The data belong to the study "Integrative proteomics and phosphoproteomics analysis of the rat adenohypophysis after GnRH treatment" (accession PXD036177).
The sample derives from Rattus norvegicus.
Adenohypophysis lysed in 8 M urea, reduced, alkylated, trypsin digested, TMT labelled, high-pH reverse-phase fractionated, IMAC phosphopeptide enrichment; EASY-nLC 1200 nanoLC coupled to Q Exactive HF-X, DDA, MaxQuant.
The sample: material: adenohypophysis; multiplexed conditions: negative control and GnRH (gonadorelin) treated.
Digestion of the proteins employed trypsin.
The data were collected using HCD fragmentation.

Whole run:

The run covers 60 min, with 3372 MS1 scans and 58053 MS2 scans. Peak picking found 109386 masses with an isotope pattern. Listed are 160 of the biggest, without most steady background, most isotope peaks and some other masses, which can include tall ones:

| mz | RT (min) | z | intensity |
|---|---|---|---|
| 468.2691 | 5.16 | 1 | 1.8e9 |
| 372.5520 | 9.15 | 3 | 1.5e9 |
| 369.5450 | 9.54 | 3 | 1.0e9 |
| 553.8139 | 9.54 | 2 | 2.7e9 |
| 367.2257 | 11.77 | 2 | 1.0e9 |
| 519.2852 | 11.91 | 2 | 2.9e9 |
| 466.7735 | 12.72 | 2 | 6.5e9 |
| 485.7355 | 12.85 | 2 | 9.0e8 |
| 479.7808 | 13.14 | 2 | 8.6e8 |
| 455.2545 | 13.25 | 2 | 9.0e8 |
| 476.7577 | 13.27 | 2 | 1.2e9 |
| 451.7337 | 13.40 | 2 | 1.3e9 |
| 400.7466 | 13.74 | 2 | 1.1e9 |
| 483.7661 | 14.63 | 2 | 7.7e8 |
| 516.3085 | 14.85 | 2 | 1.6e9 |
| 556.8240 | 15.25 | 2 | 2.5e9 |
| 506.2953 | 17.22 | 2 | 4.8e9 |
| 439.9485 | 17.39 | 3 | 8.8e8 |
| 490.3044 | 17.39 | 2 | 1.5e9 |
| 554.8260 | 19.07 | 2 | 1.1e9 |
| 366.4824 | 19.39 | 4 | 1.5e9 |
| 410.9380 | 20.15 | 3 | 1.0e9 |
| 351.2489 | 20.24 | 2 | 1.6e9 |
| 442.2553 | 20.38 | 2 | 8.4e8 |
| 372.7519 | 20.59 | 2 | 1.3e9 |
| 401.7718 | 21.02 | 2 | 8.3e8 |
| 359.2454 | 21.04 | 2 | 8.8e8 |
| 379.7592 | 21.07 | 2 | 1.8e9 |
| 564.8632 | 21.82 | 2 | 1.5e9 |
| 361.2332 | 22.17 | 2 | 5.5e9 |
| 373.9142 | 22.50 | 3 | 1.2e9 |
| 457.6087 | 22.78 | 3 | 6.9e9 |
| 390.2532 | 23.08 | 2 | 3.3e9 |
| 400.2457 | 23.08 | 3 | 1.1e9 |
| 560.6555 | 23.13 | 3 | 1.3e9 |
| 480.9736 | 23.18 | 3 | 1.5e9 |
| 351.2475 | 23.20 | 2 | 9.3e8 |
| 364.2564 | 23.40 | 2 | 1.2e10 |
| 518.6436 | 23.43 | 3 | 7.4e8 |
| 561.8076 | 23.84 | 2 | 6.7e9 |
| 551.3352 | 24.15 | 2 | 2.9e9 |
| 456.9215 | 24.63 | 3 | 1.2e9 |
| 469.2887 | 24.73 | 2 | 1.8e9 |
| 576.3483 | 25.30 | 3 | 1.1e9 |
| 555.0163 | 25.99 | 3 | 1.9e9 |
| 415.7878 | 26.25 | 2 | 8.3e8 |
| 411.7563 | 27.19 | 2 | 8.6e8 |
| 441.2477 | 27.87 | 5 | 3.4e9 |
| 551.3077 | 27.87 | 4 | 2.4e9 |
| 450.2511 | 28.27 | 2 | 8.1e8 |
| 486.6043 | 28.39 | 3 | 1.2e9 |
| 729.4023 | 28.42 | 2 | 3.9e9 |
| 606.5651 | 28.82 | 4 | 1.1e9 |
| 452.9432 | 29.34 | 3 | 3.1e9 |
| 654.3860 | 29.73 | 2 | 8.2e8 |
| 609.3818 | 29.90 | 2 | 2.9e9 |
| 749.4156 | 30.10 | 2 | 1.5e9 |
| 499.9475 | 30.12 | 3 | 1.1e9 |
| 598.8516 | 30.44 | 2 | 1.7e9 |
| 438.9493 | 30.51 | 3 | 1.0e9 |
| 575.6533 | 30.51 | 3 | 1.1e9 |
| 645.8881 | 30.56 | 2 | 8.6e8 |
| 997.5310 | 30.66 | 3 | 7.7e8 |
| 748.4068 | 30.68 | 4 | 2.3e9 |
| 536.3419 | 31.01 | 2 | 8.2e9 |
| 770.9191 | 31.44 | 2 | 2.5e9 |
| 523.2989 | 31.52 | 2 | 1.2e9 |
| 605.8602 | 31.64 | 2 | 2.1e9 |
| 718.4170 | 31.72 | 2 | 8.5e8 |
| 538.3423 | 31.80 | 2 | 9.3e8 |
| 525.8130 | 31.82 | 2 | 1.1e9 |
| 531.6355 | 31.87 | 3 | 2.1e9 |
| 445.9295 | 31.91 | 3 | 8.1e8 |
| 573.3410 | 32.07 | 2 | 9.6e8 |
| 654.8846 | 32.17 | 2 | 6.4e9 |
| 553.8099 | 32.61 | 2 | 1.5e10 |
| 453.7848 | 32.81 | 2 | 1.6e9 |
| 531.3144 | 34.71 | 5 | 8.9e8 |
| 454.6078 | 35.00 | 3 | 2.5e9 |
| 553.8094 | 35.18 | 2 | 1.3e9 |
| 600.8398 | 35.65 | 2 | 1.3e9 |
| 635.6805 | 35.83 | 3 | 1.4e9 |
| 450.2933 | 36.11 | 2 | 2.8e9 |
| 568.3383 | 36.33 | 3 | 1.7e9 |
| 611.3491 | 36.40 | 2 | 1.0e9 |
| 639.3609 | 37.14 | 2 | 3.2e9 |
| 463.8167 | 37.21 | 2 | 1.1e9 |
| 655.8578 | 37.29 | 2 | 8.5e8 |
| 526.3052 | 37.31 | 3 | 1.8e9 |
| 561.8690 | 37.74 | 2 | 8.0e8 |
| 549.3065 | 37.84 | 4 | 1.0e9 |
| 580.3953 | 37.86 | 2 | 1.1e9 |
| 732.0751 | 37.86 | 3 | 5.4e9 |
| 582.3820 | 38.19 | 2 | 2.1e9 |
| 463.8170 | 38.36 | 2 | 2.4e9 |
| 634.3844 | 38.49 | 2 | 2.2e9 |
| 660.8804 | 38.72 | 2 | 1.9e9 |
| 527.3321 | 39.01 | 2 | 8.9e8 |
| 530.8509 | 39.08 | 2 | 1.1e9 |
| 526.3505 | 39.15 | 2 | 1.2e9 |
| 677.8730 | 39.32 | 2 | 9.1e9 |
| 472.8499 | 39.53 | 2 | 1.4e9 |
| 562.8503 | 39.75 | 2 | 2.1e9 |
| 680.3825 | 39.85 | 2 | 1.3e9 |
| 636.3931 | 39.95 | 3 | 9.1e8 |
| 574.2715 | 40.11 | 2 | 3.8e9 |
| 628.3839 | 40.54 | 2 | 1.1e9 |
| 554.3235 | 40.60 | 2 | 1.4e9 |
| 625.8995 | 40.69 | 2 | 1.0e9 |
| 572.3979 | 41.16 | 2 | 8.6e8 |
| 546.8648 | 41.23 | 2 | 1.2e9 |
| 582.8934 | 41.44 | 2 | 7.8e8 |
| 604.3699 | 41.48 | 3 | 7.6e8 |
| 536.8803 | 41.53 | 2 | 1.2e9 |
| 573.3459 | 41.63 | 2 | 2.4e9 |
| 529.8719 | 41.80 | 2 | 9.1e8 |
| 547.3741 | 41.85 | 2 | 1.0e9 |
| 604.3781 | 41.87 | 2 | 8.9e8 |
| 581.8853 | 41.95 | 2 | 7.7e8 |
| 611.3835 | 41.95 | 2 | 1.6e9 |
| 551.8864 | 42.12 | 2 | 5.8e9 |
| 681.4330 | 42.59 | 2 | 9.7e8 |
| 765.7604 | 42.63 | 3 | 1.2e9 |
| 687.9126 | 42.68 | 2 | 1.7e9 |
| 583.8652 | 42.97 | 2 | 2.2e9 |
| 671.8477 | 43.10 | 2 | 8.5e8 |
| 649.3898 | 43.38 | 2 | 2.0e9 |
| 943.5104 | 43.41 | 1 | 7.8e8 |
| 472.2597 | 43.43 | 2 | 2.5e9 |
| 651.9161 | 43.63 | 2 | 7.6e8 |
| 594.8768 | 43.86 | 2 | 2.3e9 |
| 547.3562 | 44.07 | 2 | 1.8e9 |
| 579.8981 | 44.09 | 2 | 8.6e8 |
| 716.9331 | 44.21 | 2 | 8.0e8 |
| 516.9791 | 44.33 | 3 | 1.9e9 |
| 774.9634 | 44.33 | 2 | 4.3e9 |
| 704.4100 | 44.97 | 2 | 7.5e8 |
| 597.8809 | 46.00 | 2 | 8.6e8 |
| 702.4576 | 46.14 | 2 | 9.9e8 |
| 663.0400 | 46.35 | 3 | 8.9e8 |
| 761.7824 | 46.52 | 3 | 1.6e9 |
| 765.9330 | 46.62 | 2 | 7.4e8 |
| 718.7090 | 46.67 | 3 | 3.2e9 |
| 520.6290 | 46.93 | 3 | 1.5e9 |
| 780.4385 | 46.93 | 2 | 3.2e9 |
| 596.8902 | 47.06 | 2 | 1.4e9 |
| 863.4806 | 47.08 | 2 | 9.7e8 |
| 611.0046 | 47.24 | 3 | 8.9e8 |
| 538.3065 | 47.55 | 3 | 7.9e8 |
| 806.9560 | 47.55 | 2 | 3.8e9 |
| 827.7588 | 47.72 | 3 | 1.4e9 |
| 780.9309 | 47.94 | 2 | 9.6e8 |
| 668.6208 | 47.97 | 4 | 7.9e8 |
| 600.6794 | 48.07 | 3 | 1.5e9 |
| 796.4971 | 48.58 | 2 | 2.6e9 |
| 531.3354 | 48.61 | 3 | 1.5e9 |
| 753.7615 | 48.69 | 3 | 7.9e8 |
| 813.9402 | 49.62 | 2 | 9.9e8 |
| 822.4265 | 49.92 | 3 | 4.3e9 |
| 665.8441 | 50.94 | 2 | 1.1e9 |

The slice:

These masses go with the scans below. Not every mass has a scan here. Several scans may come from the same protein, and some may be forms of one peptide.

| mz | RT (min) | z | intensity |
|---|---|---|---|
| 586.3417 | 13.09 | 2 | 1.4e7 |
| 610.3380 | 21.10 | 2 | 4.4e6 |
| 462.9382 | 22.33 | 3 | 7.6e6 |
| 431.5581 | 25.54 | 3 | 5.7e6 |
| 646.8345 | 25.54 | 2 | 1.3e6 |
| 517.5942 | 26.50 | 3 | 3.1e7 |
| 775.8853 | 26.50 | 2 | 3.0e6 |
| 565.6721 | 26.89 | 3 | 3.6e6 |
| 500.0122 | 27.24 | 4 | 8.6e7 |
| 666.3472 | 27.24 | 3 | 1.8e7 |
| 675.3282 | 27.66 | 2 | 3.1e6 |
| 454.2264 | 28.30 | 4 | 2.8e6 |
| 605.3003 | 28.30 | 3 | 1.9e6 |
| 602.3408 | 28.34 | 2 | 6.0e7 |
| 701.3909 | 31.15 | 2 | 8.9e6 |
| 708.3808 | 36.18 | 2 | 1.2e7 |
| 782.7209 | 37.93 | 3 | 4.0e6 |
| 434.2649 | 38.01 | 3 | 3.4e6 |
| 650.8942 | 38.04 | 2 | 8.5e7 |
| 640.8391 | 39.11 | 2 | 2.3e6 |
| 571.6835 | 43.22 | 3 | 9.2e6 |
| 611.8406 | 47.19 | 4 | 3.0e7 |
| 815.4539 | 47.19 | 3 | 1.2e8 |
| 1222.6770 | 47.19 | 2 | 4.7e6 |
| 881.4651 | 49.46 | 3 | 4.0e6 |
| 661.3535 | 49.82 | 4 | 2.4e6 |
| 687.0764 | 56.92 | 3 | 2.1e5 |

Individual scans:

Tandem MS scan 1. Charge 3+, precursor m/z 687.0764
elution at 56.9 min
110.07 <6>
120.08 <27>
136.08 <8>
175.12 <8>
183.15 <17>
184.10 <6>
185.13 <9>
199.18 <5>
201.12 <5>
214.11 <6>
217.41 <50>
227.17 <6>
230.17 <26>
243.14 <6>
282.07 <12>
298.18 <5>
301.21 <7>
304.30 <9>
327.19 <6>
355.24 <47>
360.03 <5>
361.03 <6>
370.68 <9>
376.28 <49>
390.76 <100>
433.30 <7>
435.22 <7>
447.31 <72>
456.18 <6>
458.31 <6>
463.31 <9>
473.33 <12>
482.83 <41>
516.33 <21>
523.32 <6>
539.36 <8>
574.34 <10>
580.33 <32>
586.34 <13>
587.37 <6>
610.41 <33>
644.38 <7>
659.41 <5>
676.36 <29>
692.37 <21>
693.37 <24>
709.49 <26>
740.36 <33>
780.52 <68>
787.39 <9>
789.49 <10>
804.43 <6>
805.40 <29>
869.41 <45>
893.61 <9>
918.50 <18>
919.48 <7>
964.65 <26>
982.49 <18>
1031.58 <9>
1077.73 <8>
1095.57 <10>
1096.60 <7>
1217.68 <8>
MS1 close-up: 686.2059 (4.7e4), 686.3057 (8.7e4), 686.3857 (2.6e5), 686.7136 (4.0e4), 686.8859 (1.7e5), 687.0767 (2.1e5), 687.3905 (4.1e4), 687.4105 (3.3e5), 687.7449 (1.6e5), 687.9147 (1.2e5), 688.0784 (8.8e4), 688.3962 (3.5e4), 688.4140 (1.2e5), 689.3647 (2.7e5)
Candidate: (tmt)-APVLVALALIEC(cam)GM(ox)K(tmt) - 0.99
Source protein: Protein tyrosine phosphatase type IVA 2 (Ptp4a2, Q6P9X4)
Fragment assignments:
* 376.28 = y1+
* 580.33 = y3+
* 740.36 = y4+
* 370.68 = y4++
* 869.41 = y5+
* 982.49 = y6+
* 1095.57 = y7+
* 301.21 = b1+
* 610.41 = b4+
* 709.49 = b5+
* 780.52 = b6+
* 893.61 = b7+
* 964.65 = b8+
* 1077.73 = b9+
* 516.33 = y3-CH4SO+
* 676.36 = y4-CH4SO+
* 805.40 = y5-CH4SO+
* 918.50 = y6-CH4SO+
* 1031.58 = y7-CH4SO+
* 230.17 = intact tag

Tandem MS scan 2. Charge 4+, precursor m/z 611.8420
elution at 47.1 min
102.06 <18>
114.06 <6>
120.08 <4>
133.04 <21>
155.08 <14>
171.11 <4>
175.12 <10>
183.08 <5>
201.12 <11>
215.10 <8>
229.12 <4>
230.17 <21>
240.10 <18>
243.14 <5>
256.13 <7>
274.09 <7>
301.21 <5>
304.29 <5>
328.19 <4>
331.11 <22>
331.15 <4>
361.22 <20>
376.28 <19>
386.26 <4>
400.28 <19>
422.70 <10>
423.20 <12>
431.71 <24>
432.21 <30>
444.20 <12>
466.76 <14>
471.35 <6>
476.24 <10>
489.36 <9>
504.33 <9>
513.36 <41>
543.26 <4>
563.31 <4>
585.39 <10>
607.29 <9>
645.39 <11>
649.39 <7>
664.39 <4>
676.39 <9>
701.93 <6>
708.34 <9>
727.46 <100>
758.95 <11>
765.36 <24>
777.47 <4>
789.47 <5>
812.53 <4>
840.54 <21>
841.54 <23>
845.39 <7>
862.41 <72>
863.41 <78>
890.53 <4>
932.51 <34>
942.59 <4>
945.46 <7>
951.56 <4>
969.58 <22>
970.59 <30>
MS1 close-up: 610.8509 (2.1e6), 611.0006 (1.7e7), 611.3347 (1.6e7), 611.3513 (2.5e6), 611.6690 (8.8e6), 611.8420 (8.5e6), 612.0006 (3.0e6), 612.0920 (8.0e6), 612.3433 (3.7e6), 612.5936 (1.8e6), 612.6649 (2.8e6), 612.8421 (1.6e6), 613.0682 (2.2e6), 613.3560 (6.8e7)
Candidate: (ac)-AC(cam)GLVASNLNLK(tmt)PGEC(cam)LK(tmt) - 0.99
Source protein: Galectin-1 (Lgals1, P11762)
Fragment assignments:
* 376.28 = y1+
* 489.36 = y2+
* 649.39 = y3+
* 932.51 = y6+
* 466.76 = y6++
* 645.39 = y7++
* 701.93 = y8++
* 758.95 = y9++
* 951.56 = y13++
* 114.06 = b1+
* 274.09 = b2+
* 331.11 = b3+
* 444.20 = b4+
* 543.26 = b5+
* 471.35 = y2-H2O+
* 102.06 = immonium E
* 133.04 = immonium C(cam)
* 230.17 = intact tag
Probable co-eluting peptide: (tmt)-AVLVDLEPGTMDSVR, 3+, precursor 611.00. Ions: y1+ 175.12, y3+ 361.22, b2+ 400.28, b3+ 513.36, y5+ 607.29, y6+ 708.34, b5+ 727.46, y7+ 765.36, b6+ 840.54, y8+ 862.41, b7+ 969.58

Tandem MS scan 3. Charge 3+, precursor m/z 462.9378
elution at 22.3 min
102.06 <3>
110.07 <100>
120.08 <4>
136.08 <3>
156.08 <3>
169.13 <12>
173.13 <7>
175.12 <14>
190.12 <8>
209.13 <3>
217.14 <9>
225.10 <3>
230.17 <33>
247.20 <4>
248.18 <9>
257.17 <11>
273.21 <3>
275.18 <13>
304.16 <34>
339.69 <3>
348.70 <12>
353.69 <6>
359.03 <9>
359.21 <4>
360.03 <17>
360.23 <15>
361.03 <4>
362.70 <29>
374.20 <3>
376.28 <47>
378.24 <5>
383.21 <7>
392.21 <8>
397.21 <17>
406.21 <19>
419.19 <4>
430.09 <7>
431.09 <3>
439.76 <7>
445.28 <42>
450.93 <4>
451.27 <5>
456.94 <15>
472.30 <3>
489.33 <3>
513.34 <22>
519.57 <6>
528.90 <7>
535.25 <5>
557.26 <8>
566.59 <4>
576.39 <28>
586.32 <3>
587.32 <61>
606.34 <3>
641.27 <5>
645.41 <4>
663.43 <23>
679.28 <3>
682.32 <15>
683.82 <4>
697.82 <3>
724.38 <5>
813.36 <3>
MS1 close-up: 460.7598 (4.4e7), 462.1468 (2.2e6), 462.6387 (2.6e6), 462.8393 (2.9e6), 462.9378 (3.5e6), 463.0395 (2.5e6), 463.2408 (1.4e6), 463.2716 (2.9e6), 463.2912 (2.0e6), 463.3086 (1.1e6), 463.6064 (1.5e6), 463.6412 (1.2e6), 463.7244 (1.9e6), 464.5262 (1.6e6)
Candidate: (tmt)-ELDHSISK(tmt) - 0.99
Source protein: Structural maintenance of chromosomes protein (Smc2, D4A5Q2)
Fragment assignments:
* 376.28 = y1+
* 576.39 = y3+
* 663.43 = y4+
* 359.21 = b1+
* 472.30 = b2+
* 587.32 = b3+
* 724.38 = b4+
* 362.70 = b4++
* 406.21 = b5++
* 645.41 = y4-H2O+
* 353.69 = b4-H2O++
* 397.21 = b5-H2O++
* 456.94 = prec-H2O+++
* 225.10 = HS internal
* 102.06 = immonium E
* 110.07 = immonium H
* 230.17 = intact tag

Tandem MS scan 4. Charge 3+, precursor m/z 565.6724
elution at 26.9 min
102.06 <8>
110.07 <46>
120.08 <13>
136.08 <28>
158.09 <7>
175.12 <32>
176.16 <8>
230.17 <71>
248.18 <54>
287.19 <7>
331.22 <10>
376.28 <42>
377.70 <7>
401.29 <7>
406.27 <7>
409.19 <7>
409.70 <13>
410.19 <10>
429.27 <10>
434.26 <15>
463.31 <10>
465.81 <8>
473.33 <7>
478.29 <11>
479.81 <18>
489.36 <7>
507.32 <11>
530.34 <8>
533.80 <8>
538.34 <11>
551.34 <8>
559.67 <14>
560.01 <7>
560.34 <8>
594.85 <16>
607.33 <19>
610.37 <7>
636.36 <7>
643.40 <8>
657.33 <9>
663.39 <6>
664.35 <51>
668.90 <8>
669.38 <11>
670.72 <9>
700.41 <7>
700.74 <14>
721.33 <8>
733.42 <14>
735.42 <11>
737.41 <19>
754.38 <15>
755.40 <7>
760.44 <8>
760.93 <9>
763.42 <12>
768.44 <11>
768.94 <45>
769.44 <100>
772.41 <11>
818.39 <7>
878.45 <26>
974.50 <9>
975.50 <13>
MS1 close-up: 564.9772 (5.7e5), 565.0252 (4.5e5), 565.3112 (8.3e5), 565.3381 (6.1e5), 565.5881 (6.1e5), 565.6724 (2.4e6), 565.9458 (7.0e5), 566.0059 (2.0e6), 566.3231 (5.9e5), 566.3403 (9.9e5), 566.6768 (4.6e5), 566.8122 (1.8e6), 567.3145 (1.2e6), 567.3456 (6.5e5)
Candidate: (tmt)-EK(tmt)LETEMK(tmt) - 0.90
Source protein: Structural maintenance of chromosomes protein (Smc2, D4A5Q2)
Fragment assignments:
* 376.28 = y1+
* 507.32 = y2+
* 636.36 = y3+
* 737.41 = y4+
* 668.90 = y7++
* 479.81 = b4++
* 594.85 = b6++
* 331.22 = a1+
* 559.67 = prec-H2O+++
* 102.06 = immonium E
* 230.17 = intact tag

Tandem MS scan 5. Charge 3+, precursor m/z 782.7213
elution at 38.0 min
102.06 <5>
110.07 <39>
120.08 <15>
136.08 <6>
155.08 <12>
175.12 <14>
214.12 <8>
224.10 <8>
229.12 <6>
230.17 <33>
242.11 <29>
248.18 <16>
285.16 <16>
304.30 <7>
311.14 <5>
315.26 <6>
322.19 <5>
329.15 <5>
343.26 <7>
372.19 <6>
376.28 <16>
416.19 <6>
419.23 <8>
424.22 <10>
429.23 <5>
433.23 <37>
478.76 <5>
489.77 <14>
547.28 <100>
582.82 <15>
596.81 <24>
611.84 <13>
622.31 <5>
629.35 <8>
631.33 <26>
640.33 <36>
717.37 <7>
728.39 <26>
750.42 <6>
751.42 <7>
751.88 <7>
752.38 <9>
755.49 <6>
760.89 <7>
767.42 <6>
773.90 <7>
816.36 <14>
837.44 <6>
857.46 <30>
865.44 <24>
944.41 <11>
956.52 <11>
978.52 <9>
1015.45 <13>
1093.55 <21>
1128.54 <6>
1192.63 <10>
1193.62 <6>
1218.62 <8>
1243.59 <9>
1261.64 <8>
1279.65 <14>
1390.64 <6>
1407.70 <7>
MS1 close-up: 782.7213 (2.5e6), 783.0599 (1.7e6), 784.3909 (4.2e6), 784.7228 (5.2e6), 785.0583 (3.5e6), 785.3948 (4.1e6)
Candidate: (tmt)-NPSTVEVFDLAQSNSEHSR - 0.90
Source protein: Phosphoribosylformylglycinamidine synthase (Pfas, D4AB17)
Fragment assignments:
* 175.12 = y1+
* 816.36 = y7+
* 944.41 = y8+
* 1015.45 = y9+
* 1128.54 = y10+
* 1390.64 = y12+
* 629.35 = b4+
* 857.46 = b6+
* 956.52 = b7+
* 1218.62 = b9+
* 102.06 = immonium E
* 110.07 = immonium H
* 120.08 = immonium F
* 230.17 = intact tag

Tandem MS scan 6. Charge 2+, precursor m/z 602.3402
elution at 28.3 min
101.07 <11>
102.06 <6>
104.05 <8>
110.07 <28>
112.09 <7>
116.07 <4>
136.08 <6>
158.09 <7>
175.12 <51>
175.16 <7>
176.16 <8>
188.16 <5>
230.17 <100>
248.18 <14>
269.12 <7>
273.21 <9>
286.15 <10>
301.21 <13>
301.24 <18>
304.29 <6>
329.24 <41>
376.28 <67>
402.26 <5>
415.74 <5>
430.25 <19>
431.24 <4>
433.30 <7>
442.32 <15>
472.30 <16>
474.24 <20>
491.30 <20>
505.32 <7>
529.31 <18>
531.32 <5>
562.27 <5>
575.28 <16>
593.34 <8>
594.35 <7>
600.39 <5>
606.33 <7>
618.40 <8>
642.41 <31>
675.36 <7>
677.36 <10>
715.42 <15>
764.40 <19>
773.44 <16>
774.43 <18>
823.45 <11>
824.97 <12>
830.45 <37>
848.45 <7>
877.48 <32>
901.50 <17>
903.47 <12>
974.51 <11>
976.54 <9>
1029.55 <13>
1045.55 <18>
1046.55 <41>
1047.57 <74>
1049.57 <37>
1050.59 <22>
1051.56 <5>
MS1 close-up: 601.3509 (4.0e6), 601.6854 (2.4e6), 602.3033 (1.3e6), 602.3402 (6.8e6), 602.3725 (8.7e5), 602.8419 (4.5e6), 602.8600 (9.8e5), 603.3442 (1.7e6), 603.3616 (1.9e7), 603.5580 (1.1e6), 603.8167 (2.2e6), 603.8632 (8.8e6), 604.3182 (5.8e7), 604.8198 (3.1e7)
Candidate: (tmt)-AEVLMGAQR - 0.99
Source protein: Laminin subunit beta-2 (Lamb2, P15800)
Fragment assignments:
* 175.12 = y1+
* 431.24 = y4+
* 562.27 = y5+
* 675.36 = y6+
* 774.43 = y7+
* 903.47 = y8+
* 301.21 = b1+
* 430.25 = b2+
* 529.31 = b3+
* 642.41 = b4+
* 773.44 = b5+
* 830.45 = b6+
* 901.50 = b7+
* 1029.55 = b8+
* 158.09 = y1-NH3+
* 286.15 = y2-NH3+
* 273.21 = a1+
* 402.26 = a2+
* 593.34 = prec-H2O++
* 101.07 = immonium Q
* 102.06 = immonium E
* 104.05 = immonium M
* 112.09 = immonium R-NH3
* 230.17 = intact tag

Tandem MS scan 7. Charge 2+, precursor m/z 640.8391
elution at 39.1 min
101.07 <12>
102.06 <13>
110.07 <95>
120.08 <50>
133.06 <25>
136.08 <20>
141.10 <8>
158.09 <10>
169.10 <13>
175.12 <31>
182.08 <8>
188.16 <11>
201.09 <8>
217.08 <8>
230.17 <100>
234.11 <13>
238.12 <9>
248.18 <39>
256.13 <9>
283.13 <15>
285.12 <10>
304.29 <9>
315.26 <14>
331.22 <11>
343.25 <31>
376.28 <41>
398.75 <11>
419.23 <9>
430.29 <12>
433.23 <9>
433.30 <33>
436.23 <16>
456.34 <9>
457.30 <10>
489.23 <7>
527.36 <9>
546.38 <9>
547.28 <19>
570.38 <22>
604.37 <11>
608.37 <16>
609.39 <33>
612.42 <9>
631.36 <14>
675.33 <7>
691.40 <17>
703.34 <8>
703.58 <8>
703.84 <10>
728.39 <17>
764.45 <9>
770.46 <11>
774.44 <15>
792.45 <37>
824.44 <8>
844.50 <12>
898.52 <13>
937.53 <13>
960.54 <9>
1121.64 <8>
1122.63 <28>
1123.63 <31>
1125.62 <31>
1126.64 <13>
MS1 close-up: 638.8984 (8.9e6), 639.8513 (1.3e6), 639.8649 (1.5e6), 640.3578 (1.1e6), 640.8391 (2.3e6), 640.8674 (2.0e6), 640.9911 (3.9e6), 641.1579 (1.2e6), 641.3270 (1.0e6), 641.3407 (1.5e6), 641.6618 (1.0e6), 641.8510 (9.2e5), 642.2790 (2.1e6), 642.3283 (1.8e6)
Candidate: (tmt)-LNFSTPASTN - 0.99
Source protein: Phosphoribosylformylglycinamidine synthase (Pfas, D4AB17)
Fragment assignments:
* 133.06 = y1+
* 234.11 = y2+
* 489.23 = y5+
* 343.25 = b1+
* 457.30 = b2+
* 604.37 = b3+
* 691.40 = b4+
* 792.45 = b5+
* 960.54 = b7+
* 217.08 = y2-NH3+
* 774.44 = b5-H2O+
* 315.26 = a1+
* 764.45 = a5+
* 238.12 = PAS-H2O internal
* 256.13 = PAS internal
* 120.08 = immonium F
* 230.17 = intact tag

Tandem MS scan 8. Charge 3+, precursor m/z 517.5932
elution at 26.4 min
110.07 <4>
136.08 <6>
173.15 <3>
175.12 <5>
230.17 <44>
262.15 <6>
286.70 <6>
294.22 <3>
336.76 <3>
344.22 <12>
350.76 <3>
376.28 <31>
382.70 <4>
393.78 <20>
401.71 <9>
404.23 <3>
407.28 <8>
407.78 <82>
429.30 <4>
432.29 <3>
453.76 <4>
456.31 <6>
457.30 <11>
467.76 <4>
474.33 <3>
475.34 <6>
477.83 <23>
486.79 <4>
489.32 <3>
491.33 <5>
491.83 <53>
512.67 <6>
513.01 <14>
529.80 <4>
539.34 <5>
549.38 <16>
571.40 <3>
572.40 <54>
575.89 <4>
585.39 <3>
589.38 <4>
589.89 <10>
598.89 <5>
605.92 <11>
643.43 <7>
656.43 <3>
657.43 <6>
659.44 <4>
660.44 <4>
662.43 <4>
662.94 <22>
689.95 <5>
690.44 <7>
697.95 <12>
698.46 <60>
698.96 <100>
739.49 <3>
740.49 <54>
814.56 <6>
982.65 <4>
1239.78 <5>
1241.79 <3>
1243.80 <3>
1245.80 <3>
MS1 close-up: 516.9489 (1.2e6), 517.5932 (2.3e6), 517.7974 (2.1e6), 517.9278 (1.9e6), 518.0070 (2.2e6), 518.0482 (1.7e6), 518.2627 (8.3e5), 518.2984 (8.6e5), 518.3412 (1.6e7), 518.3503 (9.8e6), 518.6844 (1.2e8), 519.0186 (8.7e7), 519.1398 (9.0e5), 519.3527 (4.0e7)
Candidate: (tmt)-RWDDVVC(cam)ESR - 0.90
Source protein: Laminin subunit beta-2 (Lamb2, P15800)
Fragment assignments:
* 175.12 = y1+
* 262.15 = y2+
* 401.71 = b4++
* 230.17 = intact tag

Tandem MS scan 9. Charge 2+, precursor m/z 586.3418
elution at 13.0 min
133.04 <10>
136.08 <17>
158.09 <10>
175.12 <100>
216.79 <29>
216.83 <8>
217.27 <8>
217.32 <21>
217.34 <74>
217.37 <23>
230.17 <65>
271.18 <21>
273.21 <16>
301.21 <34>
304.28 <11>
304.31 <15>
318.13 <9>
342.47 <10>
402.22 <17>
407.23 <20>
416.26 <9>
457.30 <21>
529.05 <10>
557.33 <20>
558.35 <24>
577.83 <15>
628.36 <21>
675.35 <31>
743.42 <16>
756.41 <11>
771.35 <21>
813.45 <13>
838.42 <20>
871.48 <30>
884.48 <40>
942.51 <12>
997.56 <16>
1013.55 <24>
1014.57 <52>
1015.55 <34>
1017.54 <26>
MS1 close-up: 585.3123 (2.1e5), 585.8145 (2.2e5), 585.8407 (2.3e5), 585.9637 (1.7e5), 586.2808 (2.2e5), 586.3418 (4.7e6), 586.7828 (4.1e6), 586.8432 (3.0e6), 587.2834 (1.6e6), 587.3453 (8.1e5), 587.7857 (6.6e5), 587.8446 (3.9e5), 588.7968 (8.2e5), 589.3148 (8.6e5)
Candidate: (tmt)-AQGAAQGAIR - 0.99
Source protein: Laminin subunit beta-2 (Lamb2, P15800)
Fragment assignments:
* 175.12 = y1+
* 416.26 = y4+
* 743.42 = y8+
* 871.48 = y9+
* 301.21 = b1+
* 557.33 = b4+
* 628.36 = b5+
* 756.41 = b6+
* 813.45 = b7+
* 884.48 = b8+
* 997.56 = b9+
* 158.09 = y1-NH3+
* 271.18 = y2-NH3+
* 273.21 = a1+
* 577.83 = prec-NH3++
* 230.17 = intact tag

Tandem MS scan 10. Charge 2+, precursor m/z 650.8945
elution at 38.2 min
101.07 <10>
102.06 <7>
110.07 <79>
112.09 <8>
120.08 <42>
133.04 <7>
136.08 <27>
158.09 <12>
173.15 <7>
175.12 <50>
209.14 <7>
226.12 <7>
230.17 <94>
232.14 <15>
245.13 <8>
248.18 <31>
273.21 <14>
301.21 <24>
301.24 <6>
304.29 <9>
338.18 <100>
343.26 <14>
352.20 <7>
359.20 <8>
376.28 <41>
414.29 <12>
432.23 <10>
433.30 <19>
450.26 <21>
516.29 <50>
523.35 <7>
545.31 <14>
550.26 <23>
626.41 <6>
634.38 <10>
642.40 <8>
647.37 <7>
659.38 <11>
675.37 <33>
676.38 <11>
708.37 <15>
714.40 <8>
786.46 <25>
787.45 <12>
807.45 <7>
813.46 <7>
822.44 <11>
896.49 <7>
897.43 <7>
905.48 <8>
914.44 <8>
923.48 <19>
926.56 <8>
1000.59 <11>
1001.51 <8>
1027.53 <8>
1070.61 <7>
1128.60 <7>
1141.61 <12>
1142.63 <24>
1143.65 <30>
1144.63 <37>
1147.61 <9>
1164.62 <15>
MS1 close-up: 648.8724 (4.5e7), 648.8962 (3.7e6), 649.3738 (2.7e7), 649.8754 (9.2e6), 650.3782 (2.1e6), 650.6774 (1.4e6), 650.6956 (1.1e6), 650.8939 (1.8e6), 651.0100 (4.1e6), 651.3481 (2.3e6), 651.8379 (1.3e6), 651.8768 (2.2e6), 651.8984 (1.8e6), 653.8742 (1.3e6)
Candidate: (tmt)-ALVEGGGILSR - 0.90
Source protein: Laminin subunit beta-2 (Lamb2, P15800)
Fragment assignments:
* 175.12 = y1+
* 659.38 = y7+
* 1000.59 = y10+
* 301.21 = b1+
* 414.29 = b2+
* 642.40 = b4+
* 813.46 = b7+
* 926.56 = b8+
* 158.09 = y1-NH3+
* 245.13 = y2-NH3+
* 273.21 = a1+
* 102.06 = immonium E
* 112.09 = immonium R-NH3
* 230.17 = intact tag

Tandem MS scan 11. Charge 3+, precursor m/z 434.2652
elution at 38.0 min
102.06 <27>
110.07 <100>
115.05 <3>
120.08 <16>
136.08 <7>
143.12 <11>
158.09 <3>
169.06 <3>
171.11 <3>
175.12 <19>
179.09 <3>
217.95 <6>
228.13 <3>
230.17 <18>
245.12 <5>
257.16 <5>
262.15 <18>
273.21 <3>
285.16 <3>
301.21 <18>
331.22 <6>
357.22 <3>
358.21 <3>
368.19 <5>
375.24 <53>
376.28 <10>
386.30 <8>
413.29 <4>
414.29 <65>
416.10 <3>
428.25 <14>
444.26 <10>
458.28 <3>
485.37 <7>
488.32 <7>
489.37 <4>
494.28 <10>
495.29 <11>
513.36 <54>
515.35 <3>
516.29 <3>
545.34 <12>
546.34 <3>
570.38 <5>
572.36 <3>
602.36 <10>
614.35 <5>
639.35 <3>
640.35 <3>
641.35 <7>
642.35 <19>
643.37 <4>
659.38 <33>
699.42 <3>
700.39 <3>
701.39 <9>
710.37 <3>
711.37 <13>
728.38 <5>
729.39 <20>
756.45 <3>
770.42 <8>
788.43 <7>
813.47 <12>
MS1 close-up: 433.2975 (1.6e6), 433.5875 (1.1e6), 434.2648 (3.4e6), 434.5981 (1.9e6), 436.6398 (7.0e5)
The same neutral mass as scan 10, in a different charge state and at about the same time. Shared peaks include that scan's b1+, b2+, b7+, y1+ and y7+.
Candidate: (tmt)-ALVEGGGILSR - 0.99
Source protein: Laminin subunit beta-2 (Lamb2, P15800)
Fragment assignments:
* 175.12 = y1+
* 262.15 = y2+
* 375.24 = y3+
* 488.32 = y4+
* 545.34 = y5+
* 602.36 = y6+
* 659.38 = y7+
* 788.43 = y8+
* 301.21 = b1+
* 414.29 = b2+
* 513.36 = b3+
* 756.45 = b6+
* 813.47 = b7+
* 158.09 = y1-NH3+
* 245.12 = y2-NH3+
* 357.22 = y3-H2O+
* 358.21 = y3-NH3+
* 770.42 = y8-H2O+
* 273.21 = a1+
* 386.30 = a2+
* 485.37 = a3+
* 115.05 = GG internal
* 143.12 = GI-CO internal
* 171.11 = GI internal
* 228.13 = GGI internal
* 285.16 = GGGI internal
* 102.06 = immonium E
* 230.17 = intact tag

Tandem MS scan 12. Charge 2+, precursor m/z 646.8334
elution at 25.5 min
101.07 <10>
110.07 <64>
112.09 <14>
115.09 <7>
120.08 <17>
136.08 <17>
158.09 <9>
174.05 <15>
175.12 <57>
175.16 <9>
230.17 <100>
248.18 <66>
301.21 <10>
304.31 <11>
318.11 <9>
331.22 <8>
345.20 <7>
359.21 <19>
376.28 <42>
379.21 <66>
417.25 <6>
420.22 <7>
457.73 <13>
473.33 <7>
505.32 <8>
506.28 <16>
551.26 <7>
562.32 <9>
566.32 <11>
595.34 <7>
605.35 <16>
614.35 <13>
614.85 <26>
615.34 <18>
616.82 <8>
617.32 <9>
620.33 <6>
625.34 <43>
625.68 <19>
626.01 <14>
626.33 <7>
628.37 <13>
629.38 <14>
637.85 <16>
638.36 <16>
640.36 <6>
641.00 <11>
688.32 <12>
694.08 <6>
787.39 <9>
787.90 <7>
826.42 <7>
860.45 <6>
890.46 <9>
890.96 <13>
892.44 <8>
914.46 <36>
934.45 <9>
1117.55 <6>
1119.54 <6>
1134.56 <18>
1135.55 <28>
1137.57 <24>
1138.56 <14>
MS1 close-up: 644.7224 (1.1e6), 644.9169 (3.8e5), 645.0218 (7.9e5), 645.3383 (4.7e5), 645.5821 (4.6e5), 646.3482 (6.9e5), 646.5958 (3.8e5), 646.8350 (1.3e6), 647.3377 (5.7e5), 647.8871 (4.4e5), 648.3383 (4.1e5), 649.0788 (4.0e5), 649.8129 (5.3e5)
Candidate: (tmt)-EFVHGDFGR - 0.99
Source protein: tRNA pseudouridine(55) synthase (Pus10, A0A0G2K0U8)
Fragment assignments:
* 175.12 = y1+
* 379.21 = y3+
* 551.26 = y5+
* 688.32 = y6+
* 787.39 = y7+
* 934.45 = y8+
* 359.21 = b1+
* 506.28 = b2+
* 605.35 = b3+
* 914.46 = b6+
* 457.73 = b6++
* 158.09 = y1-NH3+
* 331.22 = a1+
* 110.07 = immonium H
* 112.09 = immonium R-NH3
* 120.08 = immonium F
* 230.17 = intact tag

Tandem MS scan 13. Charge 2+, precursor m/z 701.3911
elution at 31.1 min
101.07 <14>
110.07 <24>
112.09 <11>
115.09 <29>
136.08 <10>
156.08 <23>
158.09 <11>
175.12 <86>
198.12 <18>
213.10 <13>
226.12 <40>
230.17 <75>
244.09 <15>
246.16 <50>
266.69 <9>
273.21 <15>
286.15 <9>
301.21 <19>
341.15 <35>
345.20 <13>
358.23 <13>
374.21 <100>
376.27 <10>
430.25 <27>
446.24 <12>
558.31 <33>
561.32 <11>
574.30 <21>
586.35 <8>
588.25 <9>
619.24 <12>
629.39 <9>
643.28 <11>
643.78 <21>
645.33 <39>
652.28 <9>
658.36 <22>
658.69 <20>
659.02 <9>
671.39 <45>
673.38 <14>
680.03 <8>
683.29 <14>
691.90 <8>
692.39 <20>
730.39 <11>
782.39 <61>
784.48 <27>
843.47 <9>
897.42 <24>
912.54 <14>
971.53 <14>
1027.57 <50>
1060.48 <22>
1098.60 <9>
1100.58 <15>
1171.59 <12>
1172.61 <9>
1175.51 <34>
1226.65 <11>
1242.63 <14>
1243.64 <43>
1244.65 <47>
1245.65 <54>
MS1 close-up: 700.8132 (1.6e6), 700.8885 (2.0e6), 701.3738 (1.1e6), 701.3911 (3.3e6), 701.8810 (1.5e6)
Candidate: (tmt)-AEQLLQDAQR selected as M+1 - 0.99
Source protein: Laminin subunit beta-2 (Lamb2, P15800)
Fragment assignments:
* 175.12 = y1+
* 374.21 = y3+
* 730.39 = y6+
* 843.47 = y7+
* 971.53 = y8+
* 1100.58 = y9+
* 301.21 = b1+
* 430.25 = b2+
* 558.31 = b3+
* 671.39 = b4+
* 784.48 = b5+
* 912.54 = b6+
* 1027.57 = b7+
* 1098.60 = b8+
* 1226.65 = b9+
* 158.09 = y1-NH3+
* 286.15 = y2-NH3+
* 273.21 = a1+
* 101.07 = immonium Q
* 112.09 = immonium R-NH3
* 230.17 = intact tag

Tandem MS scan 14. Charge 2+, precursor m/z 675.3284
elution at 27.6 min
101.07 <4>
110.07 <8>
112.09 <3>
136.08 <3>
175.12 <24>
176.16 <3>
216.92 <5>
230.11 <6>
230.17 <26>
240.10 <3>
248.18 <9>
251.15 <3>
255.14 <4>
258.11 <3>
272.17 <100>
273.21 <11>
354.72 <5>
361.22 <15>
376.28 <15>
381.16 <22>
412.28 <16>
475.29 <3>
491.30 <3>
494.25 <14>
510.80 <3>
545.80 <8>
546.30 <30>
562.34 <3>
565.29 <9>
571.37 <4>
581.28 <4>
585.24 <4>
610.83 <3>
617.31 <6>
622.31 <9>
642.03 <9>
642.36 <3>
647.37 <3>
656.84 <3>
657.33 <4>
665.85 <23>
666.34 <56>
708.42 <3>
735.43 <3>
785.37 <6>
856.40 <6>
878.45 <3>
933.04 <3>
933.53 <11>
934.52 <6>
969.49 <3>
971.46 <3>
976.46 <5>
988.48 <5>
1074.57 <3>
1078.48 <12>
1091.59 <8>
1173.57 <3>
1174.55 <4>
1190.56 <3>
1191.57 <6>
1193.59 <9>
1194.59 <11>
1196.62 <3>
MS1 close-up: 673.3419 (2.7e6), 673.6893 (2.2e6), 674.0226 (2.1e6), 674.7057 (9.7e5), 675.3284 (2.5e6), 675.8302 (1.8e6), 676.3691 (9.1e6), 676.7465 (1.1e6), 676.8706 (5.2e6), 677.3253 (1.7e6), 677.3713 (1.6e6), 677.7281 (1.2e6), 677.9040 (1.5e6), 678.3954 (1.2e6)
Candidate: (tmt)-C(triox)IAGFHGDPR - 0.90
Source protein: Laminin subunit beta-2 (Lamb2, P15800)
Fragment assignments:
* 175.12 = y1+
* 272.17 = y2+
* 581.28 = y5+
* 785.37 = y7+
* 856.40 = y8+
* 969.49 = y9+
* 381.16 = b1+
* 494.25 = b2+
* 565.29 = b3+
* 622.31 = b4+
* 1078.48 = b8+
* 255.14 = y2-NH3+
* 110.07 = immonium H
* 112.09 = immonium R-NH3
* 230.17 = intact tag

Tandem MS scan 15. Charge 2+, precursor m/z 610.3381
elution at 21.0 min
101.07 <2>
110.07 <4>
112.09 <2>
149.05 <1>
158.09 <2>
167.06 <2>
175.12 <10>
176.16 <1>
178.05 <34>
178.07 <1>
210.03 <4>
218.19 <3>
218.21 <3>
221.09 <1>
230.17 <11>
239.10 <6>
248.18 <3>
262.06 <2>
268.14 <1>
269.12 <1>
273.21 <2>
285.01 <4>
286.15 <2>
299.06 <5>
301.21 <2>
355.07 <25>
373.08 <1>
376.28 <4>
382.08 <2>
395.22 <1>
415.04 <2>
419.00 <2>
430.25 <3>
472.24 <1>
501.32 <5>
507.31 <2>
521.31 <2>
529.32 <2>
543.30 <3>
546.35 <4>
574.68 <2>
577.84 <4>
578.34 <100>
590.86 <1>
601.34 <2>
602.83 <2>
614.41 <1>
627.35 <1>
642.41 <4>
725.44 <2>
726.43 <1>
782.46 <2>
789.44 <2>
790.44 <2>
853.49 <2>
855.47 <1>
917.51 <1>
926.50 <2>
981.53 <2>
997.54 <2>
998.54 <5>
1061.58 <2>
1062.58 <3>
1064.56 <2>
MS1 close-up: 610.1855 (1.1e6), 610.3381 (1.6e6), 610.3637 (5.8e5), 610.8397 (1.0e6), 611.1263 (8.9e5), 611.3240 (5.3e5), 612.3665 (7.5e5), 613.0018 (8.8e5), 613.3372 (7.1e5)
Relative to scan 6, the neutral mass is about 16.00 Da heavier. Recurring here: that scan's b1+, b2+, b3+, b4+ and y1+. Moved by the same mass: that scan's b5+ to 789.44, b7+ to 917.51.
Candidate: (tmt)-AEVLM(ox)GAQR - 0.90
Source protein: Laminin subunit beta-2 (Lamb2, P15800)
Fragment assignments:
* 175.12 = y1+
* 301.21 = b1+
* 430.25 = b2+
* 529.32 = b3+
* 642.41 = b4+
* 789.44 = b5+
* 917.51 = b7+
* 158.09 = y1-NH3+
* 286.15 = y2-NH3+
* 726.43 = y7-CH4SO+
* 855.47 = y8-CH4SO+
* 725.44 = b5-CH4SO+
* 782.46 = b6-CH4SO+
* 273.21 = a1+
* 501.32 = a3+
* 614.41 = a4+
* 578.34 = prec-CH4SO++
* 601.34 = prec-H2O++
* 101.07 = immonium Q
* 112.09 = immonium R-NH3
* 230.17 = intact tag

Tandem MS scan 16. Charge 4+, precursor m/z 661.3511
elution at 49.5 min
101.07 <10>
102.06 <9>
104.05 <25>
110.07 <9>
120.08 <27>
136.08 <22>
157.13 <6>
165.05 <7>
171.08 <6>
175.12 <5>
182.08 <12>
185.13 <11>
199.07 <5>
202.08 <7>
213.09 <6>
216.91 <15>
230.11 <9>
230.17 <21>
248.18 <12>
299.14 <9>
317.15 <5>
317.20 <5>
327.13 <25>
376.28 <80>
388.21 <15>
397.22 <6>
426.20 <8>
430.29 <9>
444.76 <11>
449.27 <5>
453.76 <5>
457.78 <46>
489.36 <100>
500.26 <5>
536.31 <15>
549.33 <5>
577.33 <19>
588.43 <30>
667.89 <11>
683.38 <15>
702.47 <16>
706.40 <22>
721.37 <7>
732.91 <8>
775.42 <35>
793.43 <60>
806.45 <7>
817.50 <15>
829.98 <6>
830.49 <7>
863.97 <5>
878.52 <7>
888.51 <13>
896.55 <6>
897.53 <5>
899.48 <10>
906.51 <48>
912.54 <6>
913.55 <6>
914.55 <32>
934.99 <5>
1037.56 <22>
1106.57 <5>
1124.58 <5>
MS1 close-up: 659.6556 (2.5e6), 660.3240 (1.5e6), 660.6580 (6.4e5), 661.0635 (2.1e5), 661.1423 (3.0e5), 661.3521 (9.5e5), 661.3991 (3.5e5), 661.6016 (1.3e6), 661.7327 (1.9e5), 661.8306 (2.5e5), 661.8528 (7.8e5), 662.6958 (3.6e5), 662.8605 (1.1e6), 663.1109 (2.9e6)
Candidate: (tmt)-SLFESIMSTQSSSNPN(deam)NVLK(tmt) - 0.85
Source protein: Phosphoribosylformylglycinamidine synthase (Pfas, D4AB17)
Fragment assignments:
* 376.28 = y1+
* 489.36 = y2+
* 588.43 = y3+
* 702.47 = y4+
* 817.50 = y5+
* 914.55 = y6+
* 457.78 = y6++
* 317.20 = b1+
* 430.29 = b2+
* 706.40 = b4+
* 793.43 = b5+
* 906.51 = b6+
* 1037.56 = b7+
* 1124.58 = b8+
* 897.53 = y6-NH3+
* 449.27 = y6-NH3++
* 775.42 = b5-H2O+
* 888.51 = b6-H2O+
* 878.52 = a6+
* 202.08 = SN internal
* 213.09 = PN(deam) internal
* 230.11 = TQ internal
* 299.14 = SNP internal
* 317.15 = STQ internal
* 327.13 = NPN(deam) internal
* 426.20 = PN(deam)NV internal
* 101.07 = immonium Q
* 102.06 = immonium E
* 104.05 = immonium M
* 120.08 = immonium F
* 230.17 = intact tag

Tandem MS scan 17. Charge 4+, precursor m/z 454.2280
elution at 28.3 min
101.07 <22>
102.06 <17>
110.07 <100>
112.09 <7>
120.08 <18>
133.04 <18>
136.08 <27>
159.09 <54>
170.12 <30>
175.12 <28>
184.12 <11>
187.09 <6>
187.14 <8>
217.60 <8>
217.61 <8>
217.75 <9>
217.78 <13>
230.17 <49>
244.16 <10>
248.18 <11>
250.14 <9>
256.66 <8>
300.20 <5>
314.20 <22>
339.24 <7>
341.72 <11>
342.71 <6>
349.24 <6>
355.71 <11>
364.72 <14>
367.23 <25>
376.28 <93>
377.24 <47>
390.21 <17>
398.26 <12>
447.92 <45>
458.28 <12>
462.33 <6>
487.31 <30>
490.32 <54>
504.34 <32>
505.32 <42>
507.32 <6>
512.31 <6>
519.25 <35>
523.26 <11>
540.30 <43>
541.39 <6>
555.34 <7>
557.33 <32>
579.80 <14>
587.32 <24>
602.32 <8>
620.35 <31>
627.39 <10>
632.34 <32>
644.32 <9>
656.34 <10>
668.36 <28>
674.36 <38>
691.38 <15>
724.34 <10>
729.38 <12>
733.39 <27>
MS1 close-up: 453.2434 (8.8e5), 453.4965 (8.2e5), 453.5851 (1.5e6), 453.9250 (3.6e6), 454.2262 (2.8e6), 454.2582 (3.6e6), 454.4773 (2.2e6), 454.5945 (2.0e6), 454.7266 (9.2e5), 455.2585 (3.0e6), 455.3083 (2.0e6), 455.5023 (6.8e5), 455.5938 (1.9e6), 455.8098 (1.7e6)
Candidate: (tmt)-HC(cam)ELC(cam)RPFFYR - 0.99
Source protein: Laminin subunit beta-2 (Lamb2, P15800)
Fragment assignments:
* 175.12 = y1+
* 729.38 = y5+
* 523.26 = y7++
* 579.80 = y8++
* 644.32 = y9++
* 724.34 = y10++
* 367.23 = b1+
* 184.12 = b1++
* 339.24 = a1+
* 102.06 = immonium E
* 110.07 = immonium H
* 112.09 = immonium R-NH3
* 120.08 = immonium F
* 133.04 = immonium C(cam)
* 136.08 = immonium Y
* 230.17 = intact tag

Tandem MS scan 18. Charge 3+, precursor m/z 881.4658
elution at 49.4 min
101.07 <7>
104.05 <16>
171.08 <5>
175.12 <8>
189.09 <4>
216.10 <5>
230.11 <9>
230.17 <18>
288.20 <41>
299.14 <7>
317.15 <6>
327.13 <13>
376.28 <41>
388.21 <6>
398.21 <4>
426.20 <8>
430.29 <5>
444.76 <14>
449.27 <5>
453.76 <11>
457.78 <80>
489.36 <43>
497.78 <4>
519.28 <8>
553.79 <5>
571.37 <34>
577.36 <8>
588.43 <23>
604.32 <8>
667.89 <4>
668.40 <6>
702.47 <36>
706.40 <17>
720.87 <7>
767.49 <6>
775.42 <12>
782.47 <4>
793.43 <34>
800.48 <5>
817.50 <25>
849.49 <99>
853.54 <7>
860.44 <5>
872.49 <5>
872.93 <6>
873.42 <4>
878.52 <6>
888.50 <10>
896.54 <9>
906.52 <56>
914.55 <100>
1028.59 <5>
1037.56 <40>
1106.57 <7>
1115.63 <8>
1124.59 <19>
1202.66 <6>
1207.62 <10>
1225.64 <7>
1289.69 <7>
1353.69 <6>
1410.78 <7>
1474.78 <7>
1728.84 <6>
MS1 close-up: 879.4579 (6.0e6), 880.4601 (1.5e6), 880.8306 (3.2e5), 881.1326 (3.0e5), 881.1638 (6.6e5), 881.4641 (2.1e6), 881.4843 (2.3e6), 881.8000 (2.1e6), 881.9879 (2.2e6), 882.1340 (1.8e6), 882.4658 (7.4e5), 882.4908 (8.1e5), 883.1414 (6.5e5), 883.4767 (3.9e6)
Same neutral mass as scan 16, in a different charge state and at about the same time. The peaks in common include that scan's b8+, y1+, y2+, y3+, y4+, y5+, y6+ and y6++.
Candidate: (tmt)-SLFESIMSTQSSSNPN(deam)NVLK(tmt) - 0.98
Source protein: Phosphoribosylformylglycinamidine synthase (Pfas, D4AB17)
Fragment assignments:
* 376.28 = y1+
* 489.36 = y2+
* 588.43 = y3+
* 702.47 = y4+
* 817.50 = y5+
* 914.55 = y6+
* 457.78 = y6++
* 1028.59 = y7+
* 1115.63 = y8+
* 1202.66 = y9+
* 1289.69 = y10+
* 430.29 = b2+
* 577.36 = b3+
* 706.40 = b4+
* 793.43 = b5+
* 906.52 = b6+
* 1037.56 = b7+
* 1124.59 = b8+
* 1225.64 = b9+
* 1353.69 = b10+
* 1728.84 = b14+
* 449.27 = y6-NH3++
* 775.42 = b5-H2O+
* 888.50 = b6-H2O+
* 1106.57 = b8-H2O+
* 1207.62 = b9-H2O+
* 878.52 = a6+
* 171.08 = ST-H2O internal
* 189.09 = ST internal
* 216.10 = QS internal
* 230.11 = TQ internal
* 299.14 = SNP internal
* 317.15 = STQ internal
* 327.13 = NPN(deam) internal
* 426.20 = PN(deam)NV internal
* 101.07 = immonium Q
* 104.05 = immonium M
* 230.17 = intact tag

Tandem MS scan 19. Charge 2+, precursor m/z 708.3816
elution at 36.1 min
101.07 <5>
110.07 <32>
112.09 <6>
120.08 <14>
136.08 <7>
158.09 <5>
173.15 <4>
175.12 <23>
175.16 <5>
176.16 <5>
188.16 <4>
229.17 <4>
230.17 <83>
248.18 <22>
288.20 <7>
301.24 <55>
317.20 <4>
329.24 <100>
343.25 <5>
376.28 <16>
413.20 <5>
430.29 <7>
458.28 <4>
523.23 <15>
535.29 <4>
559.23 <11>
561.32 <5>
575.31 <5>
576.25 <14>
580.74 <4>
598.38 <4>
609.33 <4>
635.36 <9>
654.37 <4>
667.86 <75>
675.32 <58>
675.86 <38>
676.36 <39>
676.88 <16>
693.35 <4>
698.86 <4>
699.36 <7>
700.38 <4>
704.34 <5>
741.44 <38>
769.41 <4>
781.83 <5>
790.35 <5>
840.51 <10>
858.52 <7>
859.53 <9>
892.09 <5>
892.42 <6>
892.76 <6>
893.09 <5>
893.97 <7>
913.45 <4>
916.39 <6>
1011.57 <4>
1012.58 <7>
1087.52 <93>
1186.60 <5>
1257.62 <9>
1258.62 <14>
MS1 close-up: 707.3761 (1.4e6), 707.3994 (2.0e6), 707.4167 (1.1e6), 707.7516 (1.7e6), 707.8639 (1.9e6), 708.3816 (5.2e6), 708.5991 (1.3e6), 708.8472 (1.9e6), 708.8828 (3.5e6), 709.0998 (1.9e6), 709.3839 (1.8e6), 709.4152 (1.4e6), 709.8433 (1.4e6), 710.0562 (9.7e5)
Candidate: (tmt)-VPSLDVPGC(cam)SR - 0.99
Source protein: Laminin subunit beta-2 (Lamb2, P15800)
Fragment assignments:
* 175.12 = y1+
* 576.25 = y5+
* 675.32 = y6+
* 790.35 = y7+
* 1087.52 = y10+
* 329.24 = b1+
* 741.44 = b5+
* 840.51 = b6+
* 158.09 = y1-NH3+
* 559.23 = y5-NH3+
* 301.24 = a1+
* 413.20 = PSLD internal
* 609.33 = PSLDVP internal
* 112.09 = immonium R-NH3
* 230.17 = intact tag

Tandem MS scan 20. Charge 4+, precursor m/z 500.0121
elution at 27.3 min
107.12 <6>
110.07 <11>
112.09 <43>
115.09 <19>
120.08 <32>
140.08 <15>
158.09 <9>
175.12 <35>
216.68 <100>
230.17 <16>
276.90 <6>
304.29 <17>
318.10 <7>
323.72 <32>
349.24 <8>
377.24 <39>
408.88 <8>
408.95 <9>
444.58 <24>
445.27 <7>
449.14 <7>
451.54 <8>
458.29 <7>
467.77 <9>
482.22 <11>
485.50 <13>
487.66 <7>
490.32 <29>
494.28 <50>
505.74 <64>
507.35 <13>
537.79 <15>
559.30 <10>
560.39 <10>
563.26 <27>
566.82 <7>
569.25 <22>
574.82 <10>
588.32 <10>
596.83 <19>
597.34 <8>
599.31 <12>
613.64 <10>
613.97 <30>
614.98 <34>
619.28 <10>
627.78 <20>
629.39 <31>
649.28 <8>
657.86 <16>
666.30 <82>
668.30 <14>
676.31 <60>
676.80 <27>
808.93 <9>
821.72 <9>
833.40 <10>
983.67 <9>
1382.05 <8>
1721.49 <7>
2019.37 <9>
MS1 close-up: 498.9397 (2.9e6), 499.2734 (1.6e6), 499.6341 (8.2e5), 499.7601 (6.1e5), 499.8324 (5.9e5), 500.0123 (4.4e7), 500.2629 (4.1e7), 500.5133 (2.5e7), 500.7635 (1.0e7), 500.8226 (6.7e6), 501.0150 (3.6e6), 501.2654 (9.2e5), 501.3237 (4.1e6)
Candidate: (tmt)-FLRPEDSTRPSC(cam)FR - 0.99
Source protein: Phosphoribosylformylglycinamidine synthase (Pfas, D4AB17)
Fragment assignments:
* 175.12 = y1+
* 482.22 = y3+
* 569.25 = y4+
* 666.30 = y5+
* 505.74 = y8++
* 563.26 = y9++
* 627.78 = y10++
* 676.31 = y11++
* 377.24 = b1+
* 490.32 = b2+
* 323.72 = b3++
* 494.28 = b6++
* 537.79 = b7++
* 588.32 = b8++
* 444.58 = b9+++
* 158.09 = y1-NH3+
* 649.28 = y5-NH3+
* 629.39 = b3-NH3+
* 657.86 = b9-NH3++
* 349.24 = a1+
* 112.09 = immonium R-NH3
* 120.08 = immonium F
* 230.17 = intact tag

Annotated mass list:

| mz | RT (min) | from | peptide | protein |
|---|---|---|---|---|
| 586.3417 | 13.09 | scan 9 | (tmt)-AQGAAQGAIR | Lamb2 |
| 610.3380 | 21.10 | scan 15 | (tmt)-AEVLM(ox)GAQR | Lamb2 |
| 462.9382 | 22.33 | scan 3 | (tmt)-ELDHSISK(tmt) | Smc2 |
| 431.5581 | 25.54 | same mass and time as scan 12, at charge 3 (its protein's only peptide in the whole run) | (tmt)-EFVHGDFGR | Pus10 (rests on one peptide) |
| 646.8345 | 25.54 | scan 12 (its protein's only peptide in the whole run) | (tmt)-EFVHGDFGR | Pus10 (rests on one peptide) |
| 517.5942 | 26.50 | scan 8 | (tmt)-RWDDVVC(cam)ESR | Lamb2 |
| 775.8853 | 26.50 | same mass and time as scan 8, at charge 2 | (tmt)-RWDDVVC(cam)ESR | Lamb2 |
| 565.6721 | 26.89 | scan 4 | (tmt)-EK(tmt)LETEMK(tmt) | Smc2 |
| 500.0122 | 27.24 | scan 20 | (tmt)-FLRPEDSTRPSC(cam)FR | Pfas |
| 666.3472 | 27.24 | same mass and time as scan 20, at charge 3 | (tmt)-FLRPEDSTRPSC(cam)FR | Pfas |
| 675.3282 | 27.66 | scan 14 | (tmt)-C(triox)IAGFHGDPR | Lamb2 |
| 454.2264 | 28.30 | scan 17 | (tmt)-HC(cam)ELC(cam)RPFFYR | Lamb2 |
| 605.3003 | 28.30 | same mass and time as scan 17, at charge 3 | (tmt)-HC(cam)ELC(cam)RPFFYR | Lamb2 |
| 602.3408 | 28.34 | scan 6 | (tmt)-AEVLMGAQR | Lamb2 |
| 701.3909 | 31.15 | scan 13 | (tmt)-AEQLLQDAQR selected as M+1 | Lamb2 |
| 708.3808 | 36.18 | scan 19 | (tmt)-VPSLDVPGC(cam)SR | Lamb2 |
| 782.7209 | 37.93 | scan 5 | (tmt)-NPSTVEVFDLAQSNSEHSR | Pfas |
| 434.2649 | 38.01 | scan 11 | (tmt)-ALVEGGGILSR | Lamb2 |
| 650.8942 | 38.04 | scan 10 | (tmt)-ALVEGGGILSR | Lamb2 |
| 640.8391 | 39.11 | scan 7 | (tmt)-LNFSTPASTN | Pfas |
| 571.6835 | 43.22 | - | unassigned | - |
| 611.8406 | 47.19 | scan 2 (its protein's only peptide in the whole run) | (ac)-AC(cam)GLVASNLNLK(tmt)PGEC(cam)LK(tmt) | Lgals1 (rests on one peptide) |
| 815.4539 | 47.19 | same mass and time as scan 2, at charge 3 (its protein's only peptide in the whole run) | (ac)-AC(cam)GLVASNLNLK(tmt)PGEC(cam)LK(tmt) | Lgals1 (rests on one peptide) |
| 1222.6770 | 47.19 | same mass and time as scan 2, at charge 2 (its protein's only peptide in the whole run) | (ac)-AC(cam)GLVASNLNLK(tmt)PGEC(cam)LK(tmt) | Lgals1 (rests on one peptide) |
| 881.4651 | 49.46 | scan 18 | (tmt)-SLFESIMSTQSSSNPN(deam)NVLK(tmt) | Pfas |
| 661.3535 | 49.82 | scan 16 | (tmt)-SLFESIMSTQSSSNPN(deam)NVLK(tmt) | Pfas |
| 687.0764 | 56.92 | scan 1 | (tmt)-APVLVALALIEC(cam)GM(ox)K(tmt) | Ptp4a2 |

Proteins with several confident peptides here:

- Scans 3 and 4: 2 peptides of Structural maintenance of chromosomes protein (Smc2, D4A5Q2). These scans cover residues 459-466 and 912-919 of its 1191 residues.
- Scans 5, 7, 16, 18 and 20: 4 peptides of Phosphoribosylformylglycinamidine synthase (Pfas, D4AB17). These scans cover residues 94-103, 213-231, 249-268 and 283-296 of its 1337 residues.
- Scans 6, 8, 9, 10, 11, 13, 14, 15, 17 and 19: 8 peptides of Laminin subunit beta-2 (Lamb2, P15800). These scans cover residues 37-47, 199-208, 388-398, 911-920, 1371-1379, 1469-1479, 1586-1595 and 1620-1629 of its 1801 residues.